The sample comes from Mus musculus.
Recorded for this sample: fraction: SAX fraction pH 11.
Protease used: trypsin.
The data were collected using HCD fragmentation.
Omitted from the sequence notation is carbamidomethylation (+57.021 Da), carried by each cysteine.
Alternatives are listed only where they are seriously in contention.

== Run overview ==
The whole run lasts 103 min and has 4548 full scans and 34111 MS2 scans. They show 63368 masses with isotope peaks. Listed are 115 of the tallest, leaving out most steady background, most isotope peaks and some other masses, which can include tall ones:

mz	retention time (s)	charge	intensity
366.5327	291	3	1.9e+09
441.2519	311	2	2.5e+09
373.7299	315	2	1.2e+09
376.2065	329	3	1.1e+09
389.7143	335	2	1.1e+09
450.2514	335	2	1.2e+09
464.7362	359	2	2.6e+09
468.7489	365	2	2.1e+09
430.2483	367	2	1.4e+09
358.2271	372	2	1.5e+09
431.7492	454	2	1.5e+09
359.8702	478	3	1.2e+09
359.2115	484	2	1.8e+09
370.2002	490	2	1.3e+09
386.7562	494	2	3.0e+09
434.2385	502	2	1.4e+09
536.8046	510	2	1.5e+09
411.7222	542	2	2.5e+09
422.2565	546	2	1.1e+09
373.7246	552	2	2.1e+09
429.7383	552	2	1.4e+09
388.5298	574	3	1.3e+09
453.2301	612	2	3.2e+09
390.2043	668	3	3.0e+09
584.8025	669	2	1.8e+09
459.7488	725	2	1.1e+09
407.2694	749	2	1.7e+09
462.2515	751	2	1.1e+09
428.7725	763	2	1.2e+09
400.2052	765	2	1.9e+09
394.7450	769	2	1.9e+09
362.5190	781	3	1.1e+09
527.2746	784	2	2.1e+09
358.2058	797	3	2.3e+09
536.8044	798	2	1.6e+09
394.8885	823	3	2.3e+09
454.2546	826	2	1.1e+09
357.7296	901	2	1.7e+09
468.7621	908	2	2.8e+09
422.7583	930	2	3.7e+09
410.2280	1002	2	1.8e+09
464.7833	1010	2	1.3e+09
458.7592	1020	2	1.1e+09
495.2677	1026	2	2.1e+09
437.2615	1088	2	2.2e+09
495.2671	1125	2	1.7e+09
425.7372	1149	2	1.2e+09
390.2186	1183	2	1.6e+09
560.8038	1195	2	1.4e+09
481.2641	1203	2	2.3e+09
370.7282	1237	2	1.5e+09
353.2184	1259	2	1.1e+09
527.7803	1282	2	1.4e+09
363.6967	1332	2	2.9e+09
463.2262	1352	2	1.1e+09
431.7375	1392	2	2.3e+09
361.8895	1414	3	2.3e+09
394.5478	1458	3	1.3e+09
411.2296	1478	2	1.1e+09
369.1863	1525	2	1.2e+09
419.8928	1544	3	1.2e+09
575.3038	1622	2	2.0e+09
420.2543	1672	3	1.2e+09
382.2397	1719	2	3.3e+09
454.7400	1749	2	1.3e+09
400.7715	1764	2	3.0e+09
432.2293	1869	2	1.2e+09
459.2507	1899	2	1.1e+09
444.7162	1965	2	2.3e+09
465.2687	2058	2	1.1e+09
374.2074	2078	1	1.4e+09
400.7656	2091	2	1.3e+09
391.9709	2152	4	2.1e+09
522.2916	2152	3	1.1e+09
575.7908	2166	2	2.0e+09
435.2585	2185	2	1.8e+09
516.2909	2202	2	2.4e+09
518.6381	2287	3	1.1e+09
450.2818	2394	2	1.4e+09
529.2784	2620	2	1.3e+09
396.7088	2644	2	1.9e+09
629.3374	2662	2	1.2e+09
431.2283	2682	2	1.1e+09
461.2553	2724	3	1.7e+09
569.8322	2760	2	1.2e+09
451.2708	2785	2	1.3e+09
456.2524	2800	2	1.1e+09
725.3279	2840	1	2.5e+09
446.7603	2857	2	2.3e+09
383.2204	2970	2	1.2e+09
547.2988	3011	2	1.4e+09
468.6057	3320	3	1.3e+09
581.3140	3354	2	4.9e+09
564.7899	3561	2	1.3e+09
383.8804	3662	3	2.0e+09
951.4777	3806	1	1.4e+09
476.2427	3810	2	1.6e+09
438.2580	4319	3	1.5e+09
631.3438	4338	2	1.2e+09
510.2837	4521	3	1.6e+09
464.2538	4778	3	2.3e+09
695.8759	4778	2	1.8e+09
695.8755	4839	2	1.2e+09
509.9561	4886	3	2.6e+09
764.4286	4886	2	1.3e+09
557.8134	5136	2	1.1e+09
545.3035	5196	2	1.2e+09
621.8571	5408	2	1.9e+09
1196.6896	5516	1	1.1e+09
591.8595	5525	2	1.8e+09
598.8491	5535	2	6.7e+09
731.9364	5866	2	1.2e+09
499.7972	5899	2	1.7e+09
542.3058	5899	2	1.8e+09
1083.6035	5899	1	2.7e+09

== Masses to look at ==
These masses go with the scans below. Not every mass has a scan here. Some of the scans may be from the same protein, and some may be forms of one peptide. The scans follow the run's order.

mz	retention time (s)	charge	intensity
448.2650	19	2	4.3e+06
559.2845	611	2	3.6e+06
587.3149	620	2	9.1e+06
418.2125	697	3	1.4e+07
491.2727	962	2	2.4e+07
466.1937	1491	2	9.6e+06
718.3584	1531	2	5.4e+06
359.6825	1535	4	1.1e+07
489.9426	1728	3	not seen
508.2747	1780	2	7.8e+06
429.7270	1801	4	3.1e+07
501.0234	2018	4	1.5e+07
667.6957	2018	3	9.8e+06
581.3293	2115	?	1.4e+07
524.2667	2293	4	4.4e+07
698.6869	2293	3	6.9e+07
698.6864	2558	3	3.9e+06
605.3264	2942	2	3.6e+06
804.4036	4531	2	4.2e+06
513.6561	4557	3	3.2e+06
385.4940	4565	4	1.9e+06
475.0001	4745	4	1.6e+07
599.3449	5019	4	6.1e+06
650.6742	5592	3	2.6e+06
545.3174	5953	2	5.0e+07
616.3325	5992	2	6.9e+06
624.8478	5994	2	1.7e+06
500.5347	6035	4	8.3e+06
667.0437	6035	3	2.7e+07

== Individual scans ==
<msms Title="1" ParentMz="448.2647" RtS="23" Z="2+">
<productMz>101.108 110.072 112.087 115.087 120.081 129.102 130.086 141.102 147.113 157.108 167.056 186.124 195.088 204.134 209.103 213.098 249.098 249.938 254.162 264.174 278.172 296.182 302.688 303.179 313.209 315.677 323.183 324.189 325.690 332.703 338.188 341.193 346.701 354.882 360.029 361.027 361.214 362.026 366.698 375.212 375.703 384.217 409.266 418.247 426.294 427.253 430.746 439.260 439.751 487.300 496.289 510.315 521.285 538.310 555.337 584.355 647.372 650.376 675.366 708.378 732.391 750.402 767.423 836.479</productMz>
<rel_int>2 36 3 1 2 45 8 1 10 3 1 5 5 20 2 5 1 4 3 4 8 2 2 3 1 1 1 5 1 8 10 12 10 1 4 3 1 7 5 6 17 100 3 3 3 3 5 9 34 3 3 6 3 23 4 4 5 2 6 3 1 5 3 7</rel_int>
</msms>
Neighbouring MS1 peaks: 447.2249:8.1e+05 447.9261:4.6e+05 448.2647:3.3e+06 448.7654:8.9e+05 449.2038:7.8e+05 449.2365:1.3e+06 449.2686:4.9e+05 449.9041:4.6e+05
Rank 1: RRLEHGK (confidence 0.99)
Protein: Eukaryotic translation initiation factor 5B (Eif5b, Q05D44)
Assignments: y1+ = 147.113, y2+ = 204.134, y3+ = 341.193, b2+ = 313.209, b3+ = 426.294, b4+ = 555.337, b4++ = 278.172, b5++ = 346.701, b6++ = 375.212, y1-H2O+ = 129.102, y1-NH3+ = 130.086, y2-H2O+ = 186.124, y3-H2O+ = 323.183, b2-NH3+ = 296.182, b3-NH3+ = 409.266, b4-NH3+ = 538.310, b5-NH3+ = 675.366, b5-NH3++ = 338.188, b6-NH3+ = 732.391, b6-NH3++ = 366.698, precursor-H2O++ = 439.260, precursor-NH3++ = 439.751, int. HG = 195.088, Imm-K = 101.108, Imm-H = 110.072, Imm-R-NH3 = 112.087

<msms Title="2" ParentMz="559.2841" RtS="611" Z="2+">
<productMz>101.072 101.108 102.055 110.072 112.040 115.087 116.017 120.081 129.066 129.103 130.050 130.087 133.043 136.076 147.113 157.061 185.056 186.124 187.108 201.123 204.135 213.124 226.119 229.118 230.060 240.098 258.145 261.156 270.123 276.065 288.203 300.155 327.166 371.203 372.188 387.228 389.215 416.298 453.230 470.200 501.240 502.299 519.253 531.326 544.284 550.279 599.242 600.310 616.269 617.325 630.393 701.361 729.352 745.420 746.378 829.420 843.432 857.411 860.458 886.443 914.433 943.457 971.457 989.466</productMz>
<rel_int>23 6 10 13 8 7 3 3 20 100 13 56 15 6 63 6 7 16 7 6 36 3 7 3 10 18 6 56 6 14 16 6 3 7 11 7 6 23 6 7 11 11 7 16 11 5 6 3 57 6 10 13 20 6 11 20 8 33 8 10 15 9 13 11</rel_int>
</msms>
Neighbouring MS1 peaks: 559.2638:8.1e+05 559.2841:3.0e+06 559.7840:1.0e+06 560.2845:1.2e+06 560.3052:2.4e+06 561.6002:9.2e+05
Rank 1: (ac)-SQSRDLQGGK (confidence 0.99)
Protein: Allograft inflammatory factor 1 (Aif1, O70200)
Assignments: y1+ = 147.113, y2+ = 204.135, y3+ = 261.156, y4+ = 389.215, y5+ = 502.299, y6+ = 617.325, y8+ = 860.458, b1+ = 130.050, b4+ = 501.240, b5+ = 616.269, b6+ = 729.352, b7+ = 857.411, b8+ = 914.433, b9+ = 971.457, y1-H2O+ = 129.103, y1-NH3+ = 130.087, y2-H2O+ = 186.124, y2-NH3+ = 187.108, y4-H2O+ = 371.203, y4-NH3+ = 372.188, y8-NH3+ = 843.432, b2-H2O+ = 240.098, b5-NH3+ = 599.242, a1+ = 102.055, a6+ = 701.361, a7+ = 829.420, a8+ = 886.443, a9+ = 943.457, precursor-H2O++ = 550.279, int. DL-CO = 201.123, int. DL = 229.118, Imm-Q = 101.072, Imm-K = 101.108

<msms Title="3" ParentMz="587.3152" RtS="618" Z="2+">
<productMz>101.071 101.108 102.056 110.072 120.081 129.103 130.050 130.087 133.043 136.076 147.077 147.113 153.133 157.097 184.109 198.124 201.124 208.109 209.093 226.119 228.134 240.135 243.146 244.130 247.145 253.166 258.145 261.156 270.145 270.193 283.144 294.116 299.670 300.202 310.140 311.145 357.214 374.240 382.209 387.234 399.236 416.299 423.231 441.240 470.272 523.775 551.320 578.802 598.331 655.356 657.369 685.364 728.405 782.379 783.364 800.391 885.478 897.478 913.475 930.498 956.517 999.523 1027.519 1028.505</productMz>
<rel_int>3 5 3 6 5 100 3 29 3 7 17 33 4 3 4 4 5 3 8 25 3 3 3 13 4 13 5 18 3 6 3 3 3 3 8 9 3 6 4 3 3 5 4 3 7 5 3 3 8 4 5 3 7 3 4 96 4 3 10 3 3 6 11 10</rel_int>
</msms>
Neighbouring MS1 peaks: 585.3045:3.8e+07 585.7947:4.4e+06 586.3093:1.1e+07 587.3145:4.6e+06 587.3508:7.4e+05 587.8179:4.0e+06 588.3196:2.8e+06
Rank 1: LREAQSDLNK (confidence 0.99)
Protein: E3 ubiquitin-protein ligase BRE1A (Rnf20, Q5DTM8)
Assignments: y1+ = 147.113, y2+ = 261.156, y3+ = 374.240, b2+ = 270.193, b3+ = 399.236, b4+ = 470.272, b5+ = 598.331, b5++ = 299.670, b6+ = 685.364, b7+ = 800.391, b8+ = 913.475, b9+ = 1027.519, y1-H2O+ = 129.103, y1-NH3+ = 130.087, y2-H2O+ = 243.146, y2-NH3+ = 244.130, y3-NH3+ = 357.214, b2-NH3+ = 253.166, b3-NH3+ = 382.209, b7-H2O+ = 782.379, b7-NH3+ = 783.364, a6+ = 657.369, a8+ = 885.478, a9+ = 999.523, precursor-NH3++ = 578.802, int. LN = 228.134, Imm-Q = 101.071, Imm-K = 101.108, Imm-E = 102.056

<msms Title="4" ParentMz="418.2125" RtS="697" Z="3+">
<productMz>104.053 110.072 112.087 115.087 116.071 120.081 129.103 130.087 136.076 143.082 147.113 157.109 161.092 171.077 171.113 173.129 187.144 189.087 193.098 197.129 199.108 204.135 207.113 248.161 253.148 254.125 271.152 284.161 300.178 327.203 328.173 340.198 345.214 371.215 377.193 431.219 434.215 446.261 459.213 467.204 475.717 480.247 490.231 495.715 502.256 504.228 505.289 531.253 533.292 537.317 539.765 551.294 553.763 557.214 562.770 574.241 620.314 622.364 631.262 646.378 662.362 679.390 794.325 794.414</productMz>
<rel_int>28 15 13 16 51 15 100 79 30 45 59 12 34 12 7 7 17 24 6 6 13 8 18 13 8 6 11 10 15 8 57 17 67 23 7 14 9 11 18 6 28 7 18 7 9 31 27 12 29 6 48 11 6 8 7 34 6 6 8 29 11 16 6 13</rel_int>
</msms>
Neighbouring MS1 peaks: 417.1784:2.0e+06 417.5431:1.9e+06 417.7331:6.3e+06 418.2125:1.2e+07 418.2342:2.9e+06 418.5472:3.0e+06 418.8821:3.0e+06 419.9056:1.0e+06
Rank 1: RNGMDGYRGVK (confidence 0.99)
Protein: Lysozyme C-1 (Lyz1, P17897)
Assignments: y1+ = 147.113, y5+ = 622.364, y6+ = 679.390, y6++ = 340.198, y7+ = 794.414, b2+ = 271.152, b3+ = 328.173, b4+ = 459.213, b5+ = 574.241, b6+ = 631.262, b7+ = 794.325, b8++ = 475.717, b9++ = 504.228, b10++ = 553.763, y1-H2O+ = 129.103, y1-NH3+ = 130.087, y6-NH3+ = 662.362, y10-H2O++ = 539.765, b2-NH3+ = 254.125, b5-NH3+ = 557.214, b8-NH3++ = 467.204, b9-NH3++ = 495.715, a3+ = 300.178, a4+ = 431.219, int. GYR = 377.193, int. GYRG = 434.215, Imm-M = 104.053, Imm-R-NH3 = 112.087, Imm-Y = 136.076

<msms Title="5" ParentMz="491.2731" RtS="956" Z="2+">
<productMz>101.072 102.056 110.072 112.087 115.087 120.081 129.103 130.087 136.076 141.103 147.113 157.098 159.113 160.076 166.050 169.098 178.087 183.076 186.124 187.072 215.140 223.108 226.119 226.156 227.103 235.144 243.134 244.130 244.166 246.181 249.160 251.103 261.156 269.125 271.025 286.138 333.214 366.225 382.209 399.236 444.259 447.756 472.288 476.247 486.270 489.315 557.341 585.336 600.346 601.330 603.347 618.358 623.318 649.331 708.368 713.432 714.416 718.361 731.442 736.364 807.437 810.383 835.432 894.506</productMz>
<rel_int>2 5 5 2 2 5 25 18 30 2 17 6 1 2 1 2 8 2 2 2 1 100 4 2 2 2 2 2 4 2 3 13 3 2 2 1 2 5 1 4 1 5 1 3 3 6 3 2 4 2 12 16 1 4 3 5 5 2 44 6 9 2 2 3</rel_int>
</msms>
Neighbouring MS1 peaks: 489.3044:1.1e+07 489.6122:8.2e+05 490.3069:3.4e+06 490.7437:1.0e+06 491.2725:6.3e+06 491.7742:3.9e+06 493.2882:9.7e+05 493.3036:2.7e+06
Rank 1: SYLERSVK (confidence 0.99)
Protein: Prefoldin subunit 1 (Pfdn1, Q9CWM4)
Assignments: y1+ = 147.113, y2+ = 246.181, y3+ = 333.214, y4+ = 489.315, y5+ = 618.358, y6+ = 731.442, y6++ = 366.225, y7+ = 894.506, y7++ = 447.756, b2+ = 251.103, b5+ = 649.331, b6+ = 736.364, b7+ = 835.432, y1-H2O+ = 129.103, y1-NH3+ = 130.087, y4-NH3+ = 472.288, y5-H2O+ = 600.346, y5-NH3+ = 601.330, y6-H2O+ = 713.432, y6-NH3+ = 714.416, a2+ = 223.108, a6+ = 708.368, a7+ = 807.437, int. LE-CO = 215.140, int. LE = 243.134, int. LER = 399.236, int. LERS = 486.270, Imm-E = 102.056, Imm-R-NH3 = 112.087, Imm-Y = 136.076

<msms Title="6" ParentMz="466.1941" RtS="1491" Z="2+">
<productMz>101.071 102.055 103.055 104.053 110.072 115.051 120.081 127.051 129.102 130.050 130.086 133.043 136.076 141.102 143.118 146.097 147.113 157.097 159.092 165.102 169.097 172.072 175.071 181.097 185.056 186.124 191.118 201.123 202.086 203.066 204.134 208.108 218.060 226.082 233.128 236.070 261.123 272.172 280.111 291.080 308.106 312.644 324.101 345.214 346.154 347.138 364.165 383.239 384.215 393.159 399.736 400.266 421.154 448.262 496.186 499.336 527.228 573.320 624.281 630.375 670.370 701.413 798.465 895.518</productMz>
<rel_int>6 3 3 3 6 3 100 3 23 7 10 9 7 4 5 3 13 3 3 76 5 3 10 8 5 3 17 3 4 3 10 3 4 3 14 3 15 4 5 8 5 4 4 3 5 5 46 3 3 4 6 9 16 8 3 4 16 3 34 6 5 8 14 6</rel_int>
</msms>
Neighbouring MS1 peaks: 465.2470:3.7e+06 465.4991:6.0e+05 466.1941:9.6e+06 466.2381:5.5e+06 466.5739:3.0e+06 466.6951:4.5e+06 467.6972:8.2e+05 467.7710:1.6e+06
Rank 1: FCPYCGK (confidence 0.99)
Protein: Serine/threonine-protein kinase VRK3 (Vrk3, Q8K3G5)
Assignments: y1+ = 147.113, y2+ = 204.134, y3+ = 364.165, y4+ = 527.228, y5+ = 624.281, y5++ = 312.644, b2+ = 308.106, y1-H2O+ = 129.102, y1-NH3+ = 130.086, y2-H2O+ = 186.124, y3-H2O+ = 346.154, y3-NH3+ = 347.138, a2+ = 280.111, int. CPY = 421.154, Imm-F = 120.081, Imm-C(cam) = 133.043, Imm-Y = 136.076

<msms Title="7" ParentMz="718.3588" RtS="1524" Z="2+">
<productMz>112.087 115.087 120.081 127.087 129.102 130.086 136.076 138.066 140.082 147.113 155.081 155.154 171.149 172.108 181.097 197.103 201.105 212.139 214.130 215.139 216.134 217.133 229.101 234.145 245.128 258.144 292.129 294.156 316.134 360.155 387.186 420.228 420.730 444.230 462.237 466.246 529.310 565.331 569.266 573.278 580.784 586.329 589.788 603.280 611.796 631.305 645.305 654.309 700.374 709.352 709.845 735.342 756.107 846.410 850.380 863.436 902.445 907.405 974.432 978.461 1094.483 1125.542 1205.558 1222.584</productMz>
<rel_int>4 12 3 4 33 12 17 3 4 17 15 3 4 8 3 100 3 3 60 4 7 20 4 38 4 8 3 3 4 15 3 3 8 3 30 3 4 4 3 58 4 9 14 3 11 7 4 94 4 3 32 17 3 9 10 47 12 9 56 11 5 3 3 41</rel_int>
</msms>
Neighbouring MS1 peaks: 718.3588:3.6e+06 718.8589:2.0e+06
Rank 1: GRPFDYNGPREK (confidence 0.99)
Protein: Protein disulfide-isomerase A4 (Pdia4, P08003)
Assignments: y1+ = 147.113, y4+ = 529.310, y5+ = 586.329, y6+ = 700.374, y7+ = 863.436, y8+ = 978.461, y9+ = 1125.542, y10+ = 1222.584, y10++ = 611.796, b2+ = 214.130, b5+ = 573.278, b7+ = 850.380, b8+ = 907.405, b10++ = 580.784, b11++ = 645.305, y1-H2O+ = 129.102, y1-NH3+ = 130.086, y2-H2O+ = 258.144, y7-NH3+ = 846.410, y10-NH3+ = 1205.558, y10-NH3++ = 603.280, b2-NH3+ = 197.103, b3-NH3+ = 294.156, precursor-H2O++ = 709.352, precursor-NH3++ = 709.845, int. GP-CO = 127.087, int. GP = 155.081, int. PF-CO = 217.133, int. PF = 245.128, int. PFD = 360.155, Imm-R-NH3 = 112.087, Imm-F = 120.081, Imm-Y = 136.076

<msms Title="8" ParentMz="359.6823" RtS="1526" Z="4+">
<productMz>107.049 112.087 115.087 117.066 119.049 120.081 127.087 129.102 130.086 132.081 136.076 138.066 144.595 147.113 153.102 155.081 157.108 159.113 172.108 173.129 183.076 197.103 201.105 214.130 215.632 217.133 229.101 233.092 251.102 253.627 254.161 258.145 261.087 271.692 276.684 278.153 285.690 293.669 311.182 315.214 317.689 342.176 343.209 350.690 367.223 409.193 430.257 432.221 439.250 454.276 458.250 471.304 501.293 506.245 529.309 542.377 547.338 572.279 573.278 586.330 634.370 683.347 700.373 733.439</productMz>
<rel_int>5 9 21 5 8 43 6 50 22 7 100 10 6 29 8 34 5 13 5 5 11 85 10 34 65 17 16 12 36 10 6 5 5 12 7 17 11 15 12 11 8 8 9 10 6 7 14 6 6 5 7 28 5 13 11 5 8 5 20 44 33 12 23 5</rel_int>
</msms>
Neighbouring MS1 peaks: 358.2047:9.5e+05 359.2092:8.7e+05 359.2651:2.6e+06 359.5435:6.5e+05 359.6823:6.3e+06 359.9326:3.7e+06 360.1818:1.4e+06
Same neutral mass as scan 7, at another charge and at about the same time. Shared peaks include scan 7's b2+, b5+, y1+, y4+, y5+ and y6+.
Rank 1: GRPFDYNGPREK (confidence 0.99)
Protein: Protein disulfide-isomerase A4 (Pdia4, P08003)
Assignments: y1+ = 147.113, y4+ = 529.309, y5+ = 586.330, y5++ = 293.669, y6+ = 700.373, y6++ = 350.690, y7++ = 432.221, b2+ = 214.130, b3+ = 311.182, b4+ = 458.250, b5+ = 573.278, y1-H2O+ = 129.102, y1-NH3+ = 130.086, y2-H2O+ = 258.145, y6-NH3+ = 683.347, y6-NH3++ = 342.176, b2-NH3+ = 197.103, a4+ = 430.257, int. GP-CO = 127.087, int. GP = 155.081, int. RP = 254.161, Imm-R-NH3 = 112.087, Imm-F = 120.081, Imm-Y = 136.076

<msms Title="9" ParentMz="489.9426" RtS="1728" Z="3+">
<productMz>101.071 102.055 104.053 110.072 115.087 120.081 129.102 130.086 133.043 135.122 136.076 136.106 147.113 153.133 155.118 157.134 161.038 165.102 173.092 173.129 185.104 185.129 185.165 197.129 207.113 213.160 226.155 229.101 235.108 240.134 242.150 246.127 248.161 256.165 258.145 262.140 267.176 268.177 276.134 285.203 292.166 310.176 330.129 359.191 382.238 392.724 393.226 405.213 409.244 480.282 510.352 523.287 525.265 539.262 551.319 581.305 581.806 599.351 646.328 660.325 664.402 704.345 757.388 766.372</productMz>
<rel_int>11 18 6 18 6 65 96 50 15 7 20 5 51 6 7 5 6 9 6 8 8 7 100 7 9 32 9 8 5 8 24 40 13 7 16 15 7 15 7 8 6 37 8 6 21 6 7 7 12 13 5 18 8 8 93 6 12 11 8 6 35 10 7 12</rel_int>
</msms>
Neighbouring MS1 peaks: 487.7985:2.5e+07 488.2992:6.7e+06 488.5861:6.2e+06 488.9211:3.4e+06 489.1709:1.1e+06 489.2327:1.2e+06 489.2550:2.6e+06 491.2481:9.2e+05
Rank 1: KRPKAESFFQTK picked at isotope +1 (confidence 0.99)
Protein: Acylamino-acid-releasing enzyme (Apeh, Q8R146)
Assignments: y1+ = 147.113, y2+ = 248.161, y4+ = 523.287, y6+ = 757.388, b2+ = 285.203, b4+ = 510.352, y1-H2O+ = 129.102, y1-NH3+ = 130.086, y3-NH3+ = 359.191, b2-NH3+ = 268.177, Imm-Q = 101.071, Imm-E = 102.055, Imm-F = 120.081

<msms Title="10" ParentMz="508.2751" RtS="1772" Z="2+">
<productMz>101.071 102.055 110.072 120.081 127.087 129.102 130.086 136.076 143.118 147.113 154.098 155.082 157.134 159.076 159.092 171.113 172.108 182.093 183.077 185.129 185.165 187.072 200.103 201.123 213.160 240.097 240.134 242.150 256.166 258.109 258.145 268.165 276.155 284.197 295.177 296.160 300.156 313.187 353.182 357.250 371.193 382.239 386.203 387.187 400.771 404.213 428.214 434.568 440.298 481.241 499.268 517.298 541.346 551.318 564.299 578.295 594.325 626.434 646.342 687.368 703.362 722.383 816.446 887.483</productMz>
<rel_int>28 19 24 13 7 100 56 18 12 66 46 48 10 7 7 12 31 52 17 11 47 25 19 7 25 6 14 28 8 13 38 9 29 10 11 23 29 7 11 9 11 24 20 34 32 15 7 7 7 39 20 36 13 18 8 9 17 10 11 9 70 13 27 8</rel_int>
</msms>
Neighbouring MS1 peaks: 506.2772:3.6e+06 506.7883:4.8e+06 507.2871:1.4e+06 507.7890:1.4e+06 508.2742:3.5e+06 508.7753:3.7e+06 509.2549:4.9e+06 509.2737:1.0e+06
Rank 1: QALGELQEK (confidence 0.99)
Protein: FAD synthase (Flad1, Q8R123)
Assignments: y1+ = 147.113, y2+ = 276.155, y3+ = 404.213, y4+ = 517.298, y5+ = 646.342, y6+ = 703.362, y7+ = 816.446, y8+ = 887.483, b2+ = 200.103, b3+ = 313.187, y1-H2O+ = 129.102, y1-NH3+ = 130.086, y2-H2O+ = 258.145, y3-H2O+ = 386.203, y3-NH3+ = 387.187, b2-H2O+ = 182.093, b2-NH3+ = 183.077, b3-H2O+ = 295.177, b3-NH3+ = 296.160, b4-NH3+ = 353.182, b5-H2O+ = 481.241, b6-H2O+ = 594.325, b7-H2O+ = 722.383, a1+ = 101.071, a2+ = 172.108, precursor-H2O++ = 499.268, int. LG-CO = 143.118, int. AL-CO = 157.134, int. GE-CO = 159.076, int. LG = 171.113, int. AL = 185.129, int. GE = 187.072, int. QE-H2O = 240.097, int. LQ = 242.150, int. QE = 258.109, int. LGE = 300.156, int. ELQ = 371.193, int. GELQ = 428.214, Imm-E = 102.055

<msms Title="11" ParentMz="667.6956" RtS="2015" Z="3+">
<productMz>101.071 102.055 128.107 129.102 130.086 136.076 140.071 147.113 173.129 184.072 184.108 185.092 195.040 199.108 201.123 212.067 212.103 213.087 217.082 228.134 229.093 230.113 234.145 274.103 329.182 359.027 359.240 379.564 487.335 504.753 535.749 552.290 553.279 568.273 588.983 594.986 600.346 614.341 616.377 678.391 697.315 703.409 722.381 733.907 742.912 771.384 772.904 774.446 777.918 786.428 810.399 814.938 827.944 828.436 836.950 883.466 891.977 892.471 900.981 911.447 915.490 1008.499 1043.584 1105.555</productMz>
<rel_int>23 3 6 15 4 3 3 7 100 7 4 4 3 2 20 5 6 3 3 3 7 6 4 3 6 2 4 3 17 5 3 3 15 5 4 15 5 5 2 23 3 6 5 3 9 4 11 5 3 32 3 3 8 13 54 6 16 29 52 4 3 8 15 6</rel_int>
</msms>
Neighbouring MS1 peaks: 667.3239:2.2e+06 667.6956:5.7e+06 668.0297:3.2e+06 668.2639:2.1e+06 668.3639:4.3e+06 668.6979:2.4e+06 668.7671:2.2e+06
Rank 1: TVQTSEGVRPTAASEARLK (confidence 0.99)
Protein: AFG1-like ATPase (Afg1l, Q3V384)
Assignments: y1+ = 147.113, y4+ = 487.335, y5+ = 616.377, y6+ = 703.409, y7+ = 774.446, y10+ = 1043.584, y11++ = 600.346, y13++ = 678.391, y14++ = 742.912, y15++ = 786.428, y16++ = 836.950, y17++ = 900.981, b2+ = 201.123, b3+ = 329.182, y1-H2O+ = 129.102, y1-NH3+ = 130.086, y14-H2O++ = 733.907, y15-NH3++ = 777.918, y16-H2O++ = 827.944, y16-NH3++ = 828.436, y17-H2O++ = 891.977, y17-NH3++ = 892.471, a2+ = 173.129, int. PT = 199.108, int. QT-H2O = 212.103, int. SE = 217.082, int. VQ = 228.134, int. QT = 230.113, int. SEG = 274.103, Imm-Q = 101.071, Imm-E = 102.055

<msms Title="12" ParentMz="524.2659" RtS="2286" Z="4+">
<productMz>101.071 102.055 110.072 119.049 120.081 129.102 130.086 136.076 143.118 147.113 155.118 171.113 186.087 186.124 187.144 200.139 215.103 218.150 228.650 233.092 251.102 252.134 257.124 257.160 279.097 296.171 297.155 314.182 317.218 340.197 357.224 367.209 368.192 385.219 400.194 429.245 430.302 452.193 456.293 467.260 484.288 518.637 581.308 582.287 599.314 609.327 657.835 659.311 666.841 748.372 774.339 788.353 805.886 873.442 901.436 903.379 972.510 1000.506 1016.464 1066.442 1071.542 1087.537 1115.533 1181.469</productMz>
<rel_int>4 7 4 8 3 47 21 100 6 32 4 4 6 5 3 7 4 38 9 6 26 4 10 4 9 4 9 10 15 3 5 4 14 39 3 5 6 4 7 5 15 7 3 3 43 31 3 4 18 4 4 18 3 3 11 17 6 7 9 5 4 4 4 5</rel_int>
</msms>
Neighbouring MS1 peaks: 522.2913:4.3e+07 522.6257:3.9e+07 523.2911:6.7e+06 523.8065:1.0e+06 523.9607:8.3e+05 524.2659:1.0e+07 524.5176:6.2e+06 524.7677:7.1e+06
Rank 1: KGQAVDYDGSRTQEEIVAK (confidence 0.99)
Protein: Protein disulfide-isomerase A4 (Pdia4, P08003)
Assignments: y1+ = 147.113, y2+ = 218.150, y3+ = 317.218, y4+ = 430.302, y11++ = 609.327, y12++ = 666.841, y13++ = 748.372, y14++ = 805.886, b2+ = 186.124, b3+ = 314.182, b4+ = 385.219, b5+ = 484.288, b6+ = 599.314, y1-H2O+ = 129.102, y1-NH3+ = 130.086, y2-H2O+ = 200.139, y12-H2O++ = 657.835, b3-H2O+ = 296.171, b3-NH3+ = 297.155, b4-H2O+ = 367.209, b4-NH3+ = 368.192, b5-NH3+ = 467.260, b6-H2O+ = 581.308, b6-NH3+ = 582.287, a4+ = 357.224, a5+ = 456.293, int. AV-CO = 143.118, int. AV = 171.113, int. GQ = 186.087, int. VD = 215.103, int. DY-CO = 251.102, int. GQA = 257.124, int. DY = 279.097, Imm-Q = 101.071, Imm-E = 102.055, Imm-Y = 136.076

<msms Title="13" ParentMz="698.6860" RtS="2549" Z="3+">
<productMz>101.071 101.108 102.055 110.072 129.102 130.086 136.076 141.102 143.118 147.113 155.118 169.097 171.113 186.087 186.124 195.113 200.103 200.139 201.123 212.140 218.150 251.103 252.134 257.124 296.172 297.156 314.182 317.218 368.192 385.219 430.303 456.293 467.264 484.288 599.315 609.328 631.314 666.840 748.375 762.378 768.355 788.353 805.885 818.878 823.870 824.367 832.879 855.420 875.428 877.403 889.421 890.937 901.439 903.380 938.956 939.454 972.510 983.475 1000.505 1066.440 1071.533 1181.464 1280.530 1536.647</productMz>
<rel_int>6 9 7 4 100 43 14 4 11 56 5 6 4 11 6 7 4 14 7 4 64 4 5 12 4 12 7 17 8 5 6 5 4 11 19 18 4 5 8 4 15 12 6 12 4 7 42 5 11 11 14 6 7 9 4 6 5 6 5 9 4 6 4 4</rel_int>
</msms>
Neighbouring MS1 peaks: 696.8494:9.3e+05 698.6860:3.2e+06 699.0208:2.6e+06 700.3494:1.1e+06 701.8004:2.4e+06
Same neutral mass as scan 12, in a different charge state, but 4 min later. Recurring here: scan 12's y1+, y2+, y3+, y4+, y11++, y12++, y13++ and y14++.
Rank 1: KGQAVDYDGSRTQEEIVAK (confidence 0.99)
Protein: Protein disulfide-isomerase A4 (Pdia4, P08003)
Assignments: y1+ = 147.113, y2+ = 218.150, y3+ = 317.218, y4+ = 430.303, y11++ = 609.328, y12++ = 666.840, y13++ = 748.375, y14++ = 805.885, y15++ = 855.420, y16++ = 890.937, y18++ = 983.475, b2+ = 186.124, b3+ = 314.182, b4+ = 385.219, b5+ = 484.288, b6+ = 599.315, b7+ = 762.378, b8+ = 877.403, b14++ = 768.355, b15++ = 832.879, b16++ = 889.421, b17++ = 938.956, y1-H2O+ = 129.102, y1-NH3+ = 130.086, y2-H2O+ = 200.139, y2-NH3+ = 201.123, b2-NH3+ = 169.097, b3-H2O+ = 296.172, b3-NH3+ = 297.156, b4-NH3+ = 368.192, b5-NH3+ = 467.264, b15-H2O++ = 823.870, b15-NH3++ = 824.367, a1+ = 101.108, a5+ = 456.293, int. AV-CO = 143.118, int. AV = 171.113, int. GQ = 186.087, int. QA = 200.103, int. GQA = 257.124, Imm-Q = 101.071, Imm-E = 102.055, Imm-Y = 136.076, b17++ isotope = 939.454

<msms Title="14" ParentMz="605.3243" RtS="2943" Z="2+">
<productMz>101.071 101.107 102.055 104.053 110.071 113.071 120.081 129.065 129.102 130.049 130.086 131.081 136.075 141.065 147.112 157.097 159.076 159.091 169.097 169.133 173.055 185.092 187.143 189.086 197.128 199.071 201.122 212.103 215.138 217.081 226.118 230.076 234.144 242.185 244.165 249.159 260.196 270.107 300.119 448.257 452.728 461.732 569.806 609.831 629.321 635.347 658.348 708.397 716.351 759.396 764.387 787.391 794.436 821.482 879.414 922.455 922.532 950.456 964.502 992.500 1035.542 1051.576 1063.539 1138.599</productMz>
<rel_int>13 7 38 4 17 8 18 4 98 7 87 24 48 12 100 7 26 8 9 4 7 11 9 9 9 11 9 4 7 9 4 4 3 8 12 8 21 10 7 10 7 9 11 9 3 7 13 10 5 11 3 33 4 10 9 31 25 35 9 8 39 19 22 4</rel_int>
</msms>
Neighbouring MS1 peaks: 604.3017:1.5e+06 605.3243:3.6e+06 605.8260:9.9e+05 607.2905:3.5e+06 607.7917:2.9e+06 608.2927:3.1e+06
Rank 1: ASETLREYLK (confidence 0.90)
Protein: Serine/threonine-protein kinase VRK3 (Vrk3, Q8K3G5)
Assignments: y1+ = 147.112, y2+ = 260.196, y5+ = 708.397, y6+ = 821.482, y7+ = 922.532, y8+ = 1051.576, y9+ = 1138.599, y9++ = 569.806, b2+ = 159.076, b6+ = 658.348, b7+ = 787.391, b8+ = 950.456, b9+ = 1063.539, y1-H2O+ = 129.102, y1-NH3+ = 130.086, y2-H2O+ = 242.185, b2-H2O+ = 141.065, b3-H2O+ = 270.107, a2+ = 131.081, a7+ = 759.396, a8+ = 922.455, a9+ = 1035.542, int. TL-CO = 187.143, int. SE-CO = 189.086, int. TL-H2O = 197.128, int. SE-H2O = 199.071, int. TL = 215.138, int. SE = 217.081, Imm-K = 101.107, Imm-E = 102.055, Imm-Y = 136.075

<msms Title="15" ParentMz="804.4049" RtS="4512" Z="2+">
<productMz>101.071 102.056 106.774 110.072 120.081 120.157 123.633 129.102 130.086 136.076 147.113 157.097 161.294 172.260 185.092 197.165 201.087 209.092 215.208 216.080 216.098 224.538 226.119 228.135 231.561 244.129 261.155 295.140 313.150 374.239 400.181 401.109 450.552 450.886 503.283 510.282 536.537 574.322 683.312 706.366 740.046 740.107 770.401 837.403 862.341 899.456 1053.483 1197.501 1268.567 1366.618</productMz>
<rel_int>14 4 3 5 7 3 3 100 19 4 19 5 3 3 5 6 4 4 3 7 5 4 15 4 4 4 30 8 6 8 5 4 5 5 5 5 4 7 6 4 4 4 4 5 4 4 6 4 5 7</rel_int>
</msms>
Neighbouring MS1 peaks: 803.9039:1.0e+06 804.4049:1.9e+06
Rank 1: unknown

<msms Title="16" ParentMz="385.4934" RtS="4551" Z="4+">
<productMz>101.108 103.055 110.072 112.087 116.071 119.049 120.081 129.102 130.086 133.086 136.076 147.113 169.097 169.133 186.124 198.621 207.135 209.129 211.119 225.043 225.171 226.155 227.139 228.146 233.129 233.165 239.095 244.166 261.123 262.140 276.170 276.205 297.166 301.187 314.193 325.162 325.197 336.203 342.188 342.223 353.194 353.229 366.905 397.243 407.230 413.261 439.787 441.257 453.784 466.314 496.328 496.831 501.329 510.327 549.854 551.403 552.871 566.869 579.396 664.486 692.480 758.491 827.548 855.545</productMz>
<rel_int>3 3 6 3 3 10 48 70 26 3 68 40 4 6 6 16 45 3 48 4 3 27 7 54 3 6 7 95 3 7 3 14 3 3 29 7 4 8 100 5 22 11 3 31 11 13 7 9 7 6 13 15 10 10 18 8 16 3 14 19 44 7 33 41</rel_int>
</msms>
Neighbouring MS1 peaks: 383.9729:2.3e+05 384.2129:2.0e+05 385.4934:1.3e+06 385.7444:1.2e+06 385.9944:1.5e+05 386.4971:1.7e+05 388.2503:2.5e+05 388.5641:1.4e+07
Rank 1: ARNVPVRLLLYPK (confidence 0.99)
Protein: Acylamino-acid-releasing enzyme (Apeh, Q8R146)
Assignments: y1+ = 147.113, y2+ = 244.166, y3+ = 407.230, y8++ = 501.329, y9++ = 549.854, y9+++ = 366.905, b2+ = 228.146, b3+ = 342.188, b4+ = 441.257, b7++ = 397.243, b8++ = 453.784, b9++ = 510.327, b10++ = 566.869, y1-H2O+ = 129.102, y1-NH3+ = 130.086, y2-H2O+ = 226.155, y2-NH3+ = 227.139, b2-NH3+ = 211.119, b3-NH3+ = 325.162, a3+ = 314.193, a4+ = 413.261, int. YP-CO = 233.129, int. YP = 261.123, int. PVR = 353.229, int. PVRL = 466.314, int. PVRLL = 579.396, int. PVRLLL = 692.480, Imm-K = 101.108, Imm-R-NH3 = 112.087, Imm-Y = 136.076

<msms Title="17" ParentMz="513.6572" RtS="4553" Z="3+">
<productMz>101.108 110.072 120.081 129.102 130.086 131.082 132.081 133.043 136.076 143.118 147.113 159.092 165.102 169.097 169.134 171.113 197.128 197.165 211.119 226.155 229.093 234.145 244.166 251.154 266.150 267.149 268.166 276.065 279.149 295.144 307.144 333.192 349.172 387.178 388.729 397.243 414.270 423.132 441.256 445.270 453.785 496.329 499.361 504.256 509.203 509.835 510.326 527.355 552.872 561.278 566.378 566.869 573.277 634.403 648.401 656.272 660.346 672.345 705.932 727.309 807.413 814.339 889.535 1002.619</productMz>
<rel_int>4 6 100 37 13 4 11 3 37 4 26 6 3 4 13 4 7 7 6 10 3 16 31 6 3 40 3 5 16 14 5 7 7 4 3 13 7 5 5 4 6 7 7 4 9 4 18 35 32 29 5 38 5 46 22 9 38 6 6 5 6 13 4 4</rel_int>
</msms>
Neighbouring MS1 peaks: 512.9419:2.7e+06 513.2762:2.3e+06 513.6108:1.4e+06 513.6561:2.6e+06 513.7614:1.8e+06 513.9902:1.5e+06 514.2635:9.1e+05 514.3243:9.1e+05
The same neutral mass as scan 16, at another charge and at about the same time. Shared peaks include scan 16's b4+, b7++, b8++, b9++, b10++, y1+ and y2+.
Rank 1: ARNVPVRLLLYPK (confidence 0.99)
Protein: Acylamino-acid-releasing enzyme (Apeh, Q8R146)
Assignments: y1+ = 147.113, y2+ = 244.166, b4+ = 441.256, b7++ = 397.243, b8++ = 453.785, b9++ = 510.326, b10++ = 566.869, b11++ = 648.401, y1-H2O+ = 129.102, y1-NH3+ = 130.086, y2-H2O+ = 226.155, b2-NH3+ = 211.119, b7-NH3++ = 388.729, b8-NH3+ = 889.535, b8-NH3++ = 445.270, b9-NH3+ = 1002.619, Imm-K = 101.108, Imm-Y = 136.076
Probable second peptide in the scan: KLTAIPVSAFCDSK [z=3] - y2+ = 234.145, y3+ = 349.172, b4+ = 414.270, y4+ = 509.203, b5+ = 527.355, y5+ = 656.272, y6+ = 727.309, y7+ = 814.339

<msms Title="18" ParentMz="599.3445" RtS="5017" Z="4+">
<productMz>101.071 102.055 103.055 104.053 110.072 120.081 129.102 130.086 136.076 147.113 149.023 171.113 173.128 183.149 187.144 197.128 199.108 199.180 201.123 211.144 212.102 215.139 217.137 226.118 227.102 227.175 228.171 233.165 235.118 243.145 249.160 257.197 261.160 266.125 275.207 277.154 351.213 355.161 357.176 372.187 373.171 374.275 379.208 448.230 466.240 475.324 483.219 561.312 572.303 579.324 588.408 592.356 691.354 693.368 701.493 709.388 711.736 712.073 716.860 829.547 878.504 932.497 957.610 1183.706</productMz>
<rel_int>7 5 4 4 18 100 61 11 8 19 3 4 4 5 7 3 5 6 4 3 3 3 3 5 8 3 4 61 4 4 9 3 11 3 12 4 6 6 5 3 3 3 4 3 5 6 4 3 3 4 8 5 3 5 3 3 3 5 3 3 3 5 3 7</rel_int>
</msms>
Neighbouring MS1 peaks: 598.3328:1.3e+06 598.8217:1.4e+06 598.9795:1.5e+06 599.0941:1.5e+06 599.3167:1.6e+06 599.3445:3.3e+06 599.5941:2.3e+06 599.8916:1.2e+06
Rank 1: FILGAHSINKEPEQQILTVKK picked at isotope +1 (confidence 0.95)
Protein: Granzyme A (Gzma, P11032)
Assignments: y1+ = 147.113, y2+ = 275.207, y3+ = 374.275, y4+ = 475.324, y5+ = 588.408, y6+ = 701.493, y7+ = 829.547, y8+ = 957.610, y10+ = 1183.706, y10++ = 592.356, y19+++ = 711.736, b2+ = 261.160, y1-H2O+ = 129.102, y1-NH3+ = 130.086, y2-H2O+ = 257.197, a2+ = 233.165, int. LG = 171.113, int. SI-CO = 173.128, int. LT-CO = 187.144, int. LT-H2O = 197.128, int. EP-CO = 199.108, int. IL-CO = 199.180, int. SI = 201.123, int. LT = 215.139, int. EP = 227.102, int. IL = 227.175, int. VK = 228.171, int. NK = 243.145, int. GAH = 266.125, int. PEQ = 355.161, int. NKE = 372.187, int. LGAH = 379.208, int. PEQQ = 483.219, int. PEQQIL = 709.388, Imm-Q = 101.071, Imm-E = 102.055, Imm-H = 110.072, Imm-F = 120.081, y19+++ isotope = 712.073

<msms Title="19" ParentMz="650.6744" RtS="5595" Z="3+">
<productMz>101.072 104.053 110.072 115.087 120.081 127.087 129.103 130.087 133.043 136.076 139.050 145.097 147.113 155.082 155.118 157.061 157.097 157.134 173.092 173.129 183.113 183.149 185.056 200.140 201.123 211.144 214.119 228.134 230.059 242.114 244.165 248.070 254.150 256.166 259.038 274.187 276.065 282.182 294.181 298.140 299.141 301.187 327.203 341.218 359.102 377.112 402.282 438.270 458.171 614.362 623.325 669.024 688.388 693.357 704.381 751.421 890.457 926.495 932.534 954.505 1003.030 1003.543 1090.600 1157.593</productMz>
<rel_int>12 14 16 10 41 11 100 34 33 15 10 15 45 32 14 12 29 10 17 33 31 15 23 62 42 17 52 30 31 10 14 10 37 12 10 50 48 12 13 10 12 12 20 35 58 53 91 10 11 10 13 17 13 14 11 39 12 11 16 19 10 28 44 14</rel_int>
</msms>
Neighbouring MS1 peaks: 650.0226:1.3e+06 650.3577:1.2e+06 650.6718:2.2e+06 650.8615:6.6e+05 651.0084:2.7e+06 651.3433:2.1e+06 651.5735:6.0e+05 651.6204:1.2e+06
Rank 1: CDTVVTAISAGPRTLNFK (confidence 0.90)
Protein: Probable arginine--tRNA ligase, mitochondrial (Rars2, Q3U186)
Assignments: y1+ = 147.113, y2+ = 294.181, y8+ = 932.534, y10+ = 1090.600, y13++ = 688.388, b2+ = 276.065, b3+ = 377.112, y1-H2O+ = 129.103, y1-NH3+ = 130.087, b3-H2O+ = 359.102, b4-H2O+ = 458.171, a1+ = 133.043, a2+ = 248.070, Imm-F = 120.081

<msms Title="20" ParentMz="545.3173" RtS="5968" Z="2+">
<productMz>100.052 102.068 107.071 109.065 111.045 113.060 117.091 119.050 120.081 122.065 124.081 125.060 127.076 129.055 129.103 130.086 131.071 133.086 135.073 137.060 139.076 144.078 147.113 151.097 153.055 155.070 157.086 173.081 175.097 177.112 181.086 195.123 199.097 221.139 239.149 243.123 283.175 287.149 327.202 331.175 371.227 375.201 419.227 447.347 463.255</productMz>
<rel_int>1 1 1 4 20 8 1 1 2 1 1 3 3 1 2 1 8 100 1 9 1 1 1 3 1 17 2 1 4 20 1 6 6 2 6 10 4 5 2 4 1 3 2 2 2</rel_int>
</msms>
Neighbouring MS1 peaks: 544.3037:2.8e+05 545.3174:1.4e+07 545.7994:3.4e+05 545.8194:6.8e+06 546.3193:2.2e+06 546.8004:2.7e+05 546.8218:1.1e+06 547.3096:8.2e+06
Rank 1: no reliable match

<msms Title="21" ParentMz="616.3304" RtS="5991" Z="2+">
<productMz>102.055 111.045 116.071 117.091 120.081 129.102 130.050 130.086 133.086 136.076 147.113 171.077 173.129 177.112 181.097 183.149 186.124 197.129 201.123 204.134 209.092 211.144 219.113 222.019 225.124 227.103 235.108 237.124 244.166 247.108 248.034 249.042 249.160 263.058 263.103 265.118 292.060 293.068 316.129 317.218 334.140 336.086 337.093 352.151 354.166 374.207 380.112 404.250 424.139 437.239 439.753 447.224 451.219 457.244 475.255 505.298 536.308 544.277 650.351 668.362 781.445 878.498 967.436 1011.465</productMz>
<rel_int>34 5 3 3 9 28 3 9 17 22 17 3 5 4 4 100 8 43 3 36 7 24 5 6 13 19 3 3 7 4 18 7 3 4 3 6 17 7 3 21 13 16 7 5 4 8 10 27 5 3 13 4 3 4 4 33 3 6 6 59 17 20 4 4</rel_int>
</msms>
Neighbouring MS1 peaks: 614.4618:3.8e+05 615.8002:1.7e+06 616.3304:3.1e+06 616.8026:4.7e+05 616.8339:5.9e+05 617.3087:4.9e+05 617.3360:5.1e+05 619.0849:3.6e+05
Rank 1: (pyro)-QLEPIYTSLGK (confidence 0.99)
Protein: Protein disulfide-isomerase A4 (Pdia4, P08003)
Assignments: y1+ = 147.113, y2+ = 204.134, y3+ = 317.218, y4+ = 404.250, y5+ = 505.298, y6+ = 668.362, y7+ = 781.445, y8+ = 878.498, y8++ = 439.753, b2+ = 225.124, b3+ = 354.166, b4+ = 451.219, y1-H2O+ = 129.102, y1-NH3+ = 130.086, y2-H2O+ = 186.124, y6-H2O+ = 650.351, a2+ = 197.129, int. SL-CO = 173.129, int. PI-CO = 183.149, int. SL = 201.123, int. EP-H2O = 209.092, int. PI = 211.144, int. EP = 227.103, int. YT-CO = 237.124, int. YT-H2O = 247.108, int. YT = 265.118, int. YTS-H2O = 334.140, int. YTS = 352.151, int. PIY = 374.207, int. PIYT = 475.255, Imm-E = 102.055, Imm-Y = 136.076

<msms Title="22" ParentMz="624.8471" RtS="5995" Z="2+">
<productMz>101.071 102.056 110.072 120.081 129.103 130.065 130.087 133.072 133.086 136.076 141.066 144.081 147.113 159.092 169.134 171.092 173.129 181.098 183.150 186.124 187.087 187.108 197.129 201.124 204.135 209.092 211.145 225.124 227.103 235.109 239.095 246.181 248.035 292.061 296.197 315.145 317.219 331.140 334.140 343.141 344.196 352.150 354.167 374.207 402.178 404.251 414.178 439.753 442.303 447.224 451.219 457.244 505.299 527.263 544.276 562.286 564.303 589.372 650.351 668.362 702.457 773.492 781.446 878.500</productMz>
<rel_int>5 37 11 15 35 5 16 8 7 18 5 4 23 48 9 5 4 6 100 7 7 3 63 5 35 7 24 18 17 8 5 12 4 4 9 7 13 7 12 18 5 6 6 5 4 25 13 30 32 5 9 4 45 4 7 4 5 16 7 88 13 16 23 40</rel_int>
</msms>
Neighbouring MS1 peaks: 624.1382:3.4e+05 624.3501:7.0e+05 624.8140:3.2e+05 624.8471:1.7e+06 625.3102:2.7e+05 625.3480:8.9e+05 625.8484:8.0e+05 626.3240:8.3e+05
Against scan 21, the neutral mass is about 17.03 Da heavier. Shared peaks include scan 21's y2+, y3+, y4+, y5+, y6+, y7+, y8+ and y8++.
Rank 1: QLEPIYTSLGK (confidence 0.99)
Protein: Protein disulfide-isomerase A4 (Pdia4, P08003)
Assignments: y1+ = 147.113, y2+ = 204.135, y3+ = 317.219, y4+ = 404.251, y5+ = 505.299, y6+ = 668.362, y7+ = 781.446, y8+ = 878.500, y8++ = 439.753, y1-H2O+ = 129.103, y1-NH3+ = 130.087, y2-H2O+ = 186.124, y2-NH3+ = 187.108, y6-H2O+ = 650.351, b2-NH3+ = 225.124, b3-NH3+ = 354.167, b4-NH3+ = 451.219, b5-NH3+ = 564.303, a1+ = 101.071, int. YTS-H2O = 334.140, int. YTS = 352.150, int. PIY = 374.207, int. PIYTS = 562.286, Imm-E = 102.056, Imm-Y = 136.076

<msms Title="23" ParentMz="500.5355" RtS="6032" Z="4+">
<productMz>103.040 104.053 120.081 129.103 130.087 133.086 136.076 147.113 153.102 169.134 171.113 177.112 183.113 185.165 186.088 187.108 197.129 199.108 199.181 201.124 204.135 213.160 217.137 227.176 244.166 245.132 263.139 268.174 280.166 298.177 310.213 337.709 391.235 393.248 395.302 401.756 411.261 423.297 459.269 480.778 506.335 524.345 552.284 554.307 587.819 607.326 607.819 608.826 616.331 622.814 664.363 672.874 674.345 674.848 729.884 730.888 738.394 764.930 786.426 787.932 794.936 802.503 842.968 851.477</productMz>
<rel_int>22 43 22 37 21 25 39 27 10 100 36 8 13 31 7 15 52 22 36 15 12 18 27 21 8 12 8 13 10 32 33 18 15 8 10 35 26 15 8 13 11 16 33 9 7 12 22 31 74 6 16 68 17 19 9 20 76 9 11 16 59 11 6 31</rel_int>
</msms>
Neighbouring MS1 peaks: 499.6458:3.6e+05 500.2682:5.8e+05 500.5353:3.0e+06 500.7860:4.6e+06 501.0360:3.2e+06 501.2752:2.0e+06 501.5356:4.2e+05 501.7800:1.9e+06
Rank 1: TPVLLMLGQEDRRVPFK (confidence 0.99)
Protein: Acylamino-acid-releasing enzyme (Apeh, Q8R146)
Assignments: y1+ = 147.113, y3+ = 391.235, y6+ = 802.503, y6++ = 401.756, y6+++ = 268.174, y7++ = 459.269, y9++ = 587.819, y10++ = 616.331, y11++ = 672.874, y12++ = 738.394, y13++ = 794.936, y14++ = 851.477, b2+ = 199.108, b3+ = 298.177, b4+ = 411.261, b5+ = 524.345, y1-H2O+ = 129.103, y1-NH3+ = 130.087, y10-H2O++ = 607.326, y10-NH3++ = 607.819, y11-NH3++ = 664.363, y12-NH3++ = 729.884, y13-NH3++ = 786.426, y14-NH3++ = 842.968, b3-H2O+ = 280.166, b4-H2O+ = 393.248, b5-H2O+ = 506.335, a2+ = 171.113, int. PV-CO = 169.134, int. VL-CO = 185.165, int. GQ = 186.088, int. PV = 197.129, int. LL-CO = 199.181, int. VL = 213.160, int. LM-CO = 217.137, int. LL = 227.176, int. LM = 245.132, int. PVL = 310.213, int. PVLL = 423.297, Imm-M = 104.053, Imm-F = 120.081

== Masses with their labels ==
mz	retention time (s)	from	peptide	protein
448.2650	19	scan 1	RRLEHGK	Eif5b
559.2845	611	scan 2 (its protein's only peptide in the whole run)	(ac)-SQSRDLQGGK	Aif1 (rests on one peptide)
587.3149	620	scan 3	LREAQSDLNK	Rnf20
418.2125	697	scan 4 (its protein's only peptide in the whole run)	RNGMDGYRGVK	Lyz1 (rests on one peptide)
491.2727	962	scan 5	SYLERSVK	Pfdn1
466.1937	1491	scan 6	FCPYCGK	Vrk3
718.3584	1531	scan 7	GRPFDYNGPREK	Pdia4
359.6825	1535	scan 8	GRPFDYNGPREK	Pdia4
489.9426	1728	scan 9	KRPKAESFFQTK picked at isotope +1	Apeh
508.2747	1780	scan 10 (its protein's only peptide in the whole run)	QALGELQEK	Flad1 (rests on one peptide)
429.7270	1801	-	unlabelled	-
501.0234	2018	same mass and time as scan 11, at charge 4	TVQTSEGVRPTAASEARLK	Afg1l
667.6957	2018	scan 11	TVQTSEGVRPTAASEARLK	Afg1l
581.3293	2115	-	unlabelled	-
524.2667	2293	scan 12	KGQAVDYDGSRTQEEIVAK	Pdia4
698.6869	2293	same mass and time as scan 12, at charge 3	KGQAVDYDGSRTQEEIVAK	Pdia4
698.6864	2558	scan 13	KGQAVDYDGSRTQEEIVAK	Pdia4
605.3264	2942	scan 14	ASETLREYLK	Vrk3
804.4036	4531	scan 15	unlabelled	-
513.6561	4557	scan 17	ARNVPVRLLLYPK	Apeh
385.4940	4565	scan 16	ARNVPVRLLLYPK	Apeh
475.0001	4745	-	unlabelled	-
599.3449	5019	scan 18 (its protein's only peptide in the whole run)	FILGAHSINKEPEQQILTVKK picked at isotope +1	Gzma (rests on one peptide)
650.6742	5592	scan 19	CDTVVTAISAGPRTLNFK	Rars2
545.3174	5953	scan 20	unlabelled	-
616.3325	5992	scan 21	(pyro)-QLEPIYTSLGK	Pdia4
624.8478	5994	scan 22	QLEPIYTSLGK	Pdia4
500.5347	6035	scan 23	TPVLLMLGQEDRRVPFK	Apeh
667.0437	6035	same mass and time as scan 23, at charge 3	TPVLLMLGQEDRRVPFK	Apeh

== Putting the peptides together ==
- Scans 6 and 14: 2 peptides of Serine/threonine-protein kinase VRK3 (Vrk3, Q8K3G5). These scans cover residues 18-24 and 403-412 of its 453 residues.
- Scans 7, 8, 12, 13, 21 and 22: 3 peptides of Protein disulfide-isomerase A4 (Pdia4, P08003). These scans cover residues 138-156, 254-265 and 553-563 of its 638 residues.
- Scans 9, 16, 17 and 23: 3 peptides of Acylamino-acid-releasing enzyme (Apeh, Q8R146). These scans cover residues 169-180, 665-681 and 692-704 of its 732 residues.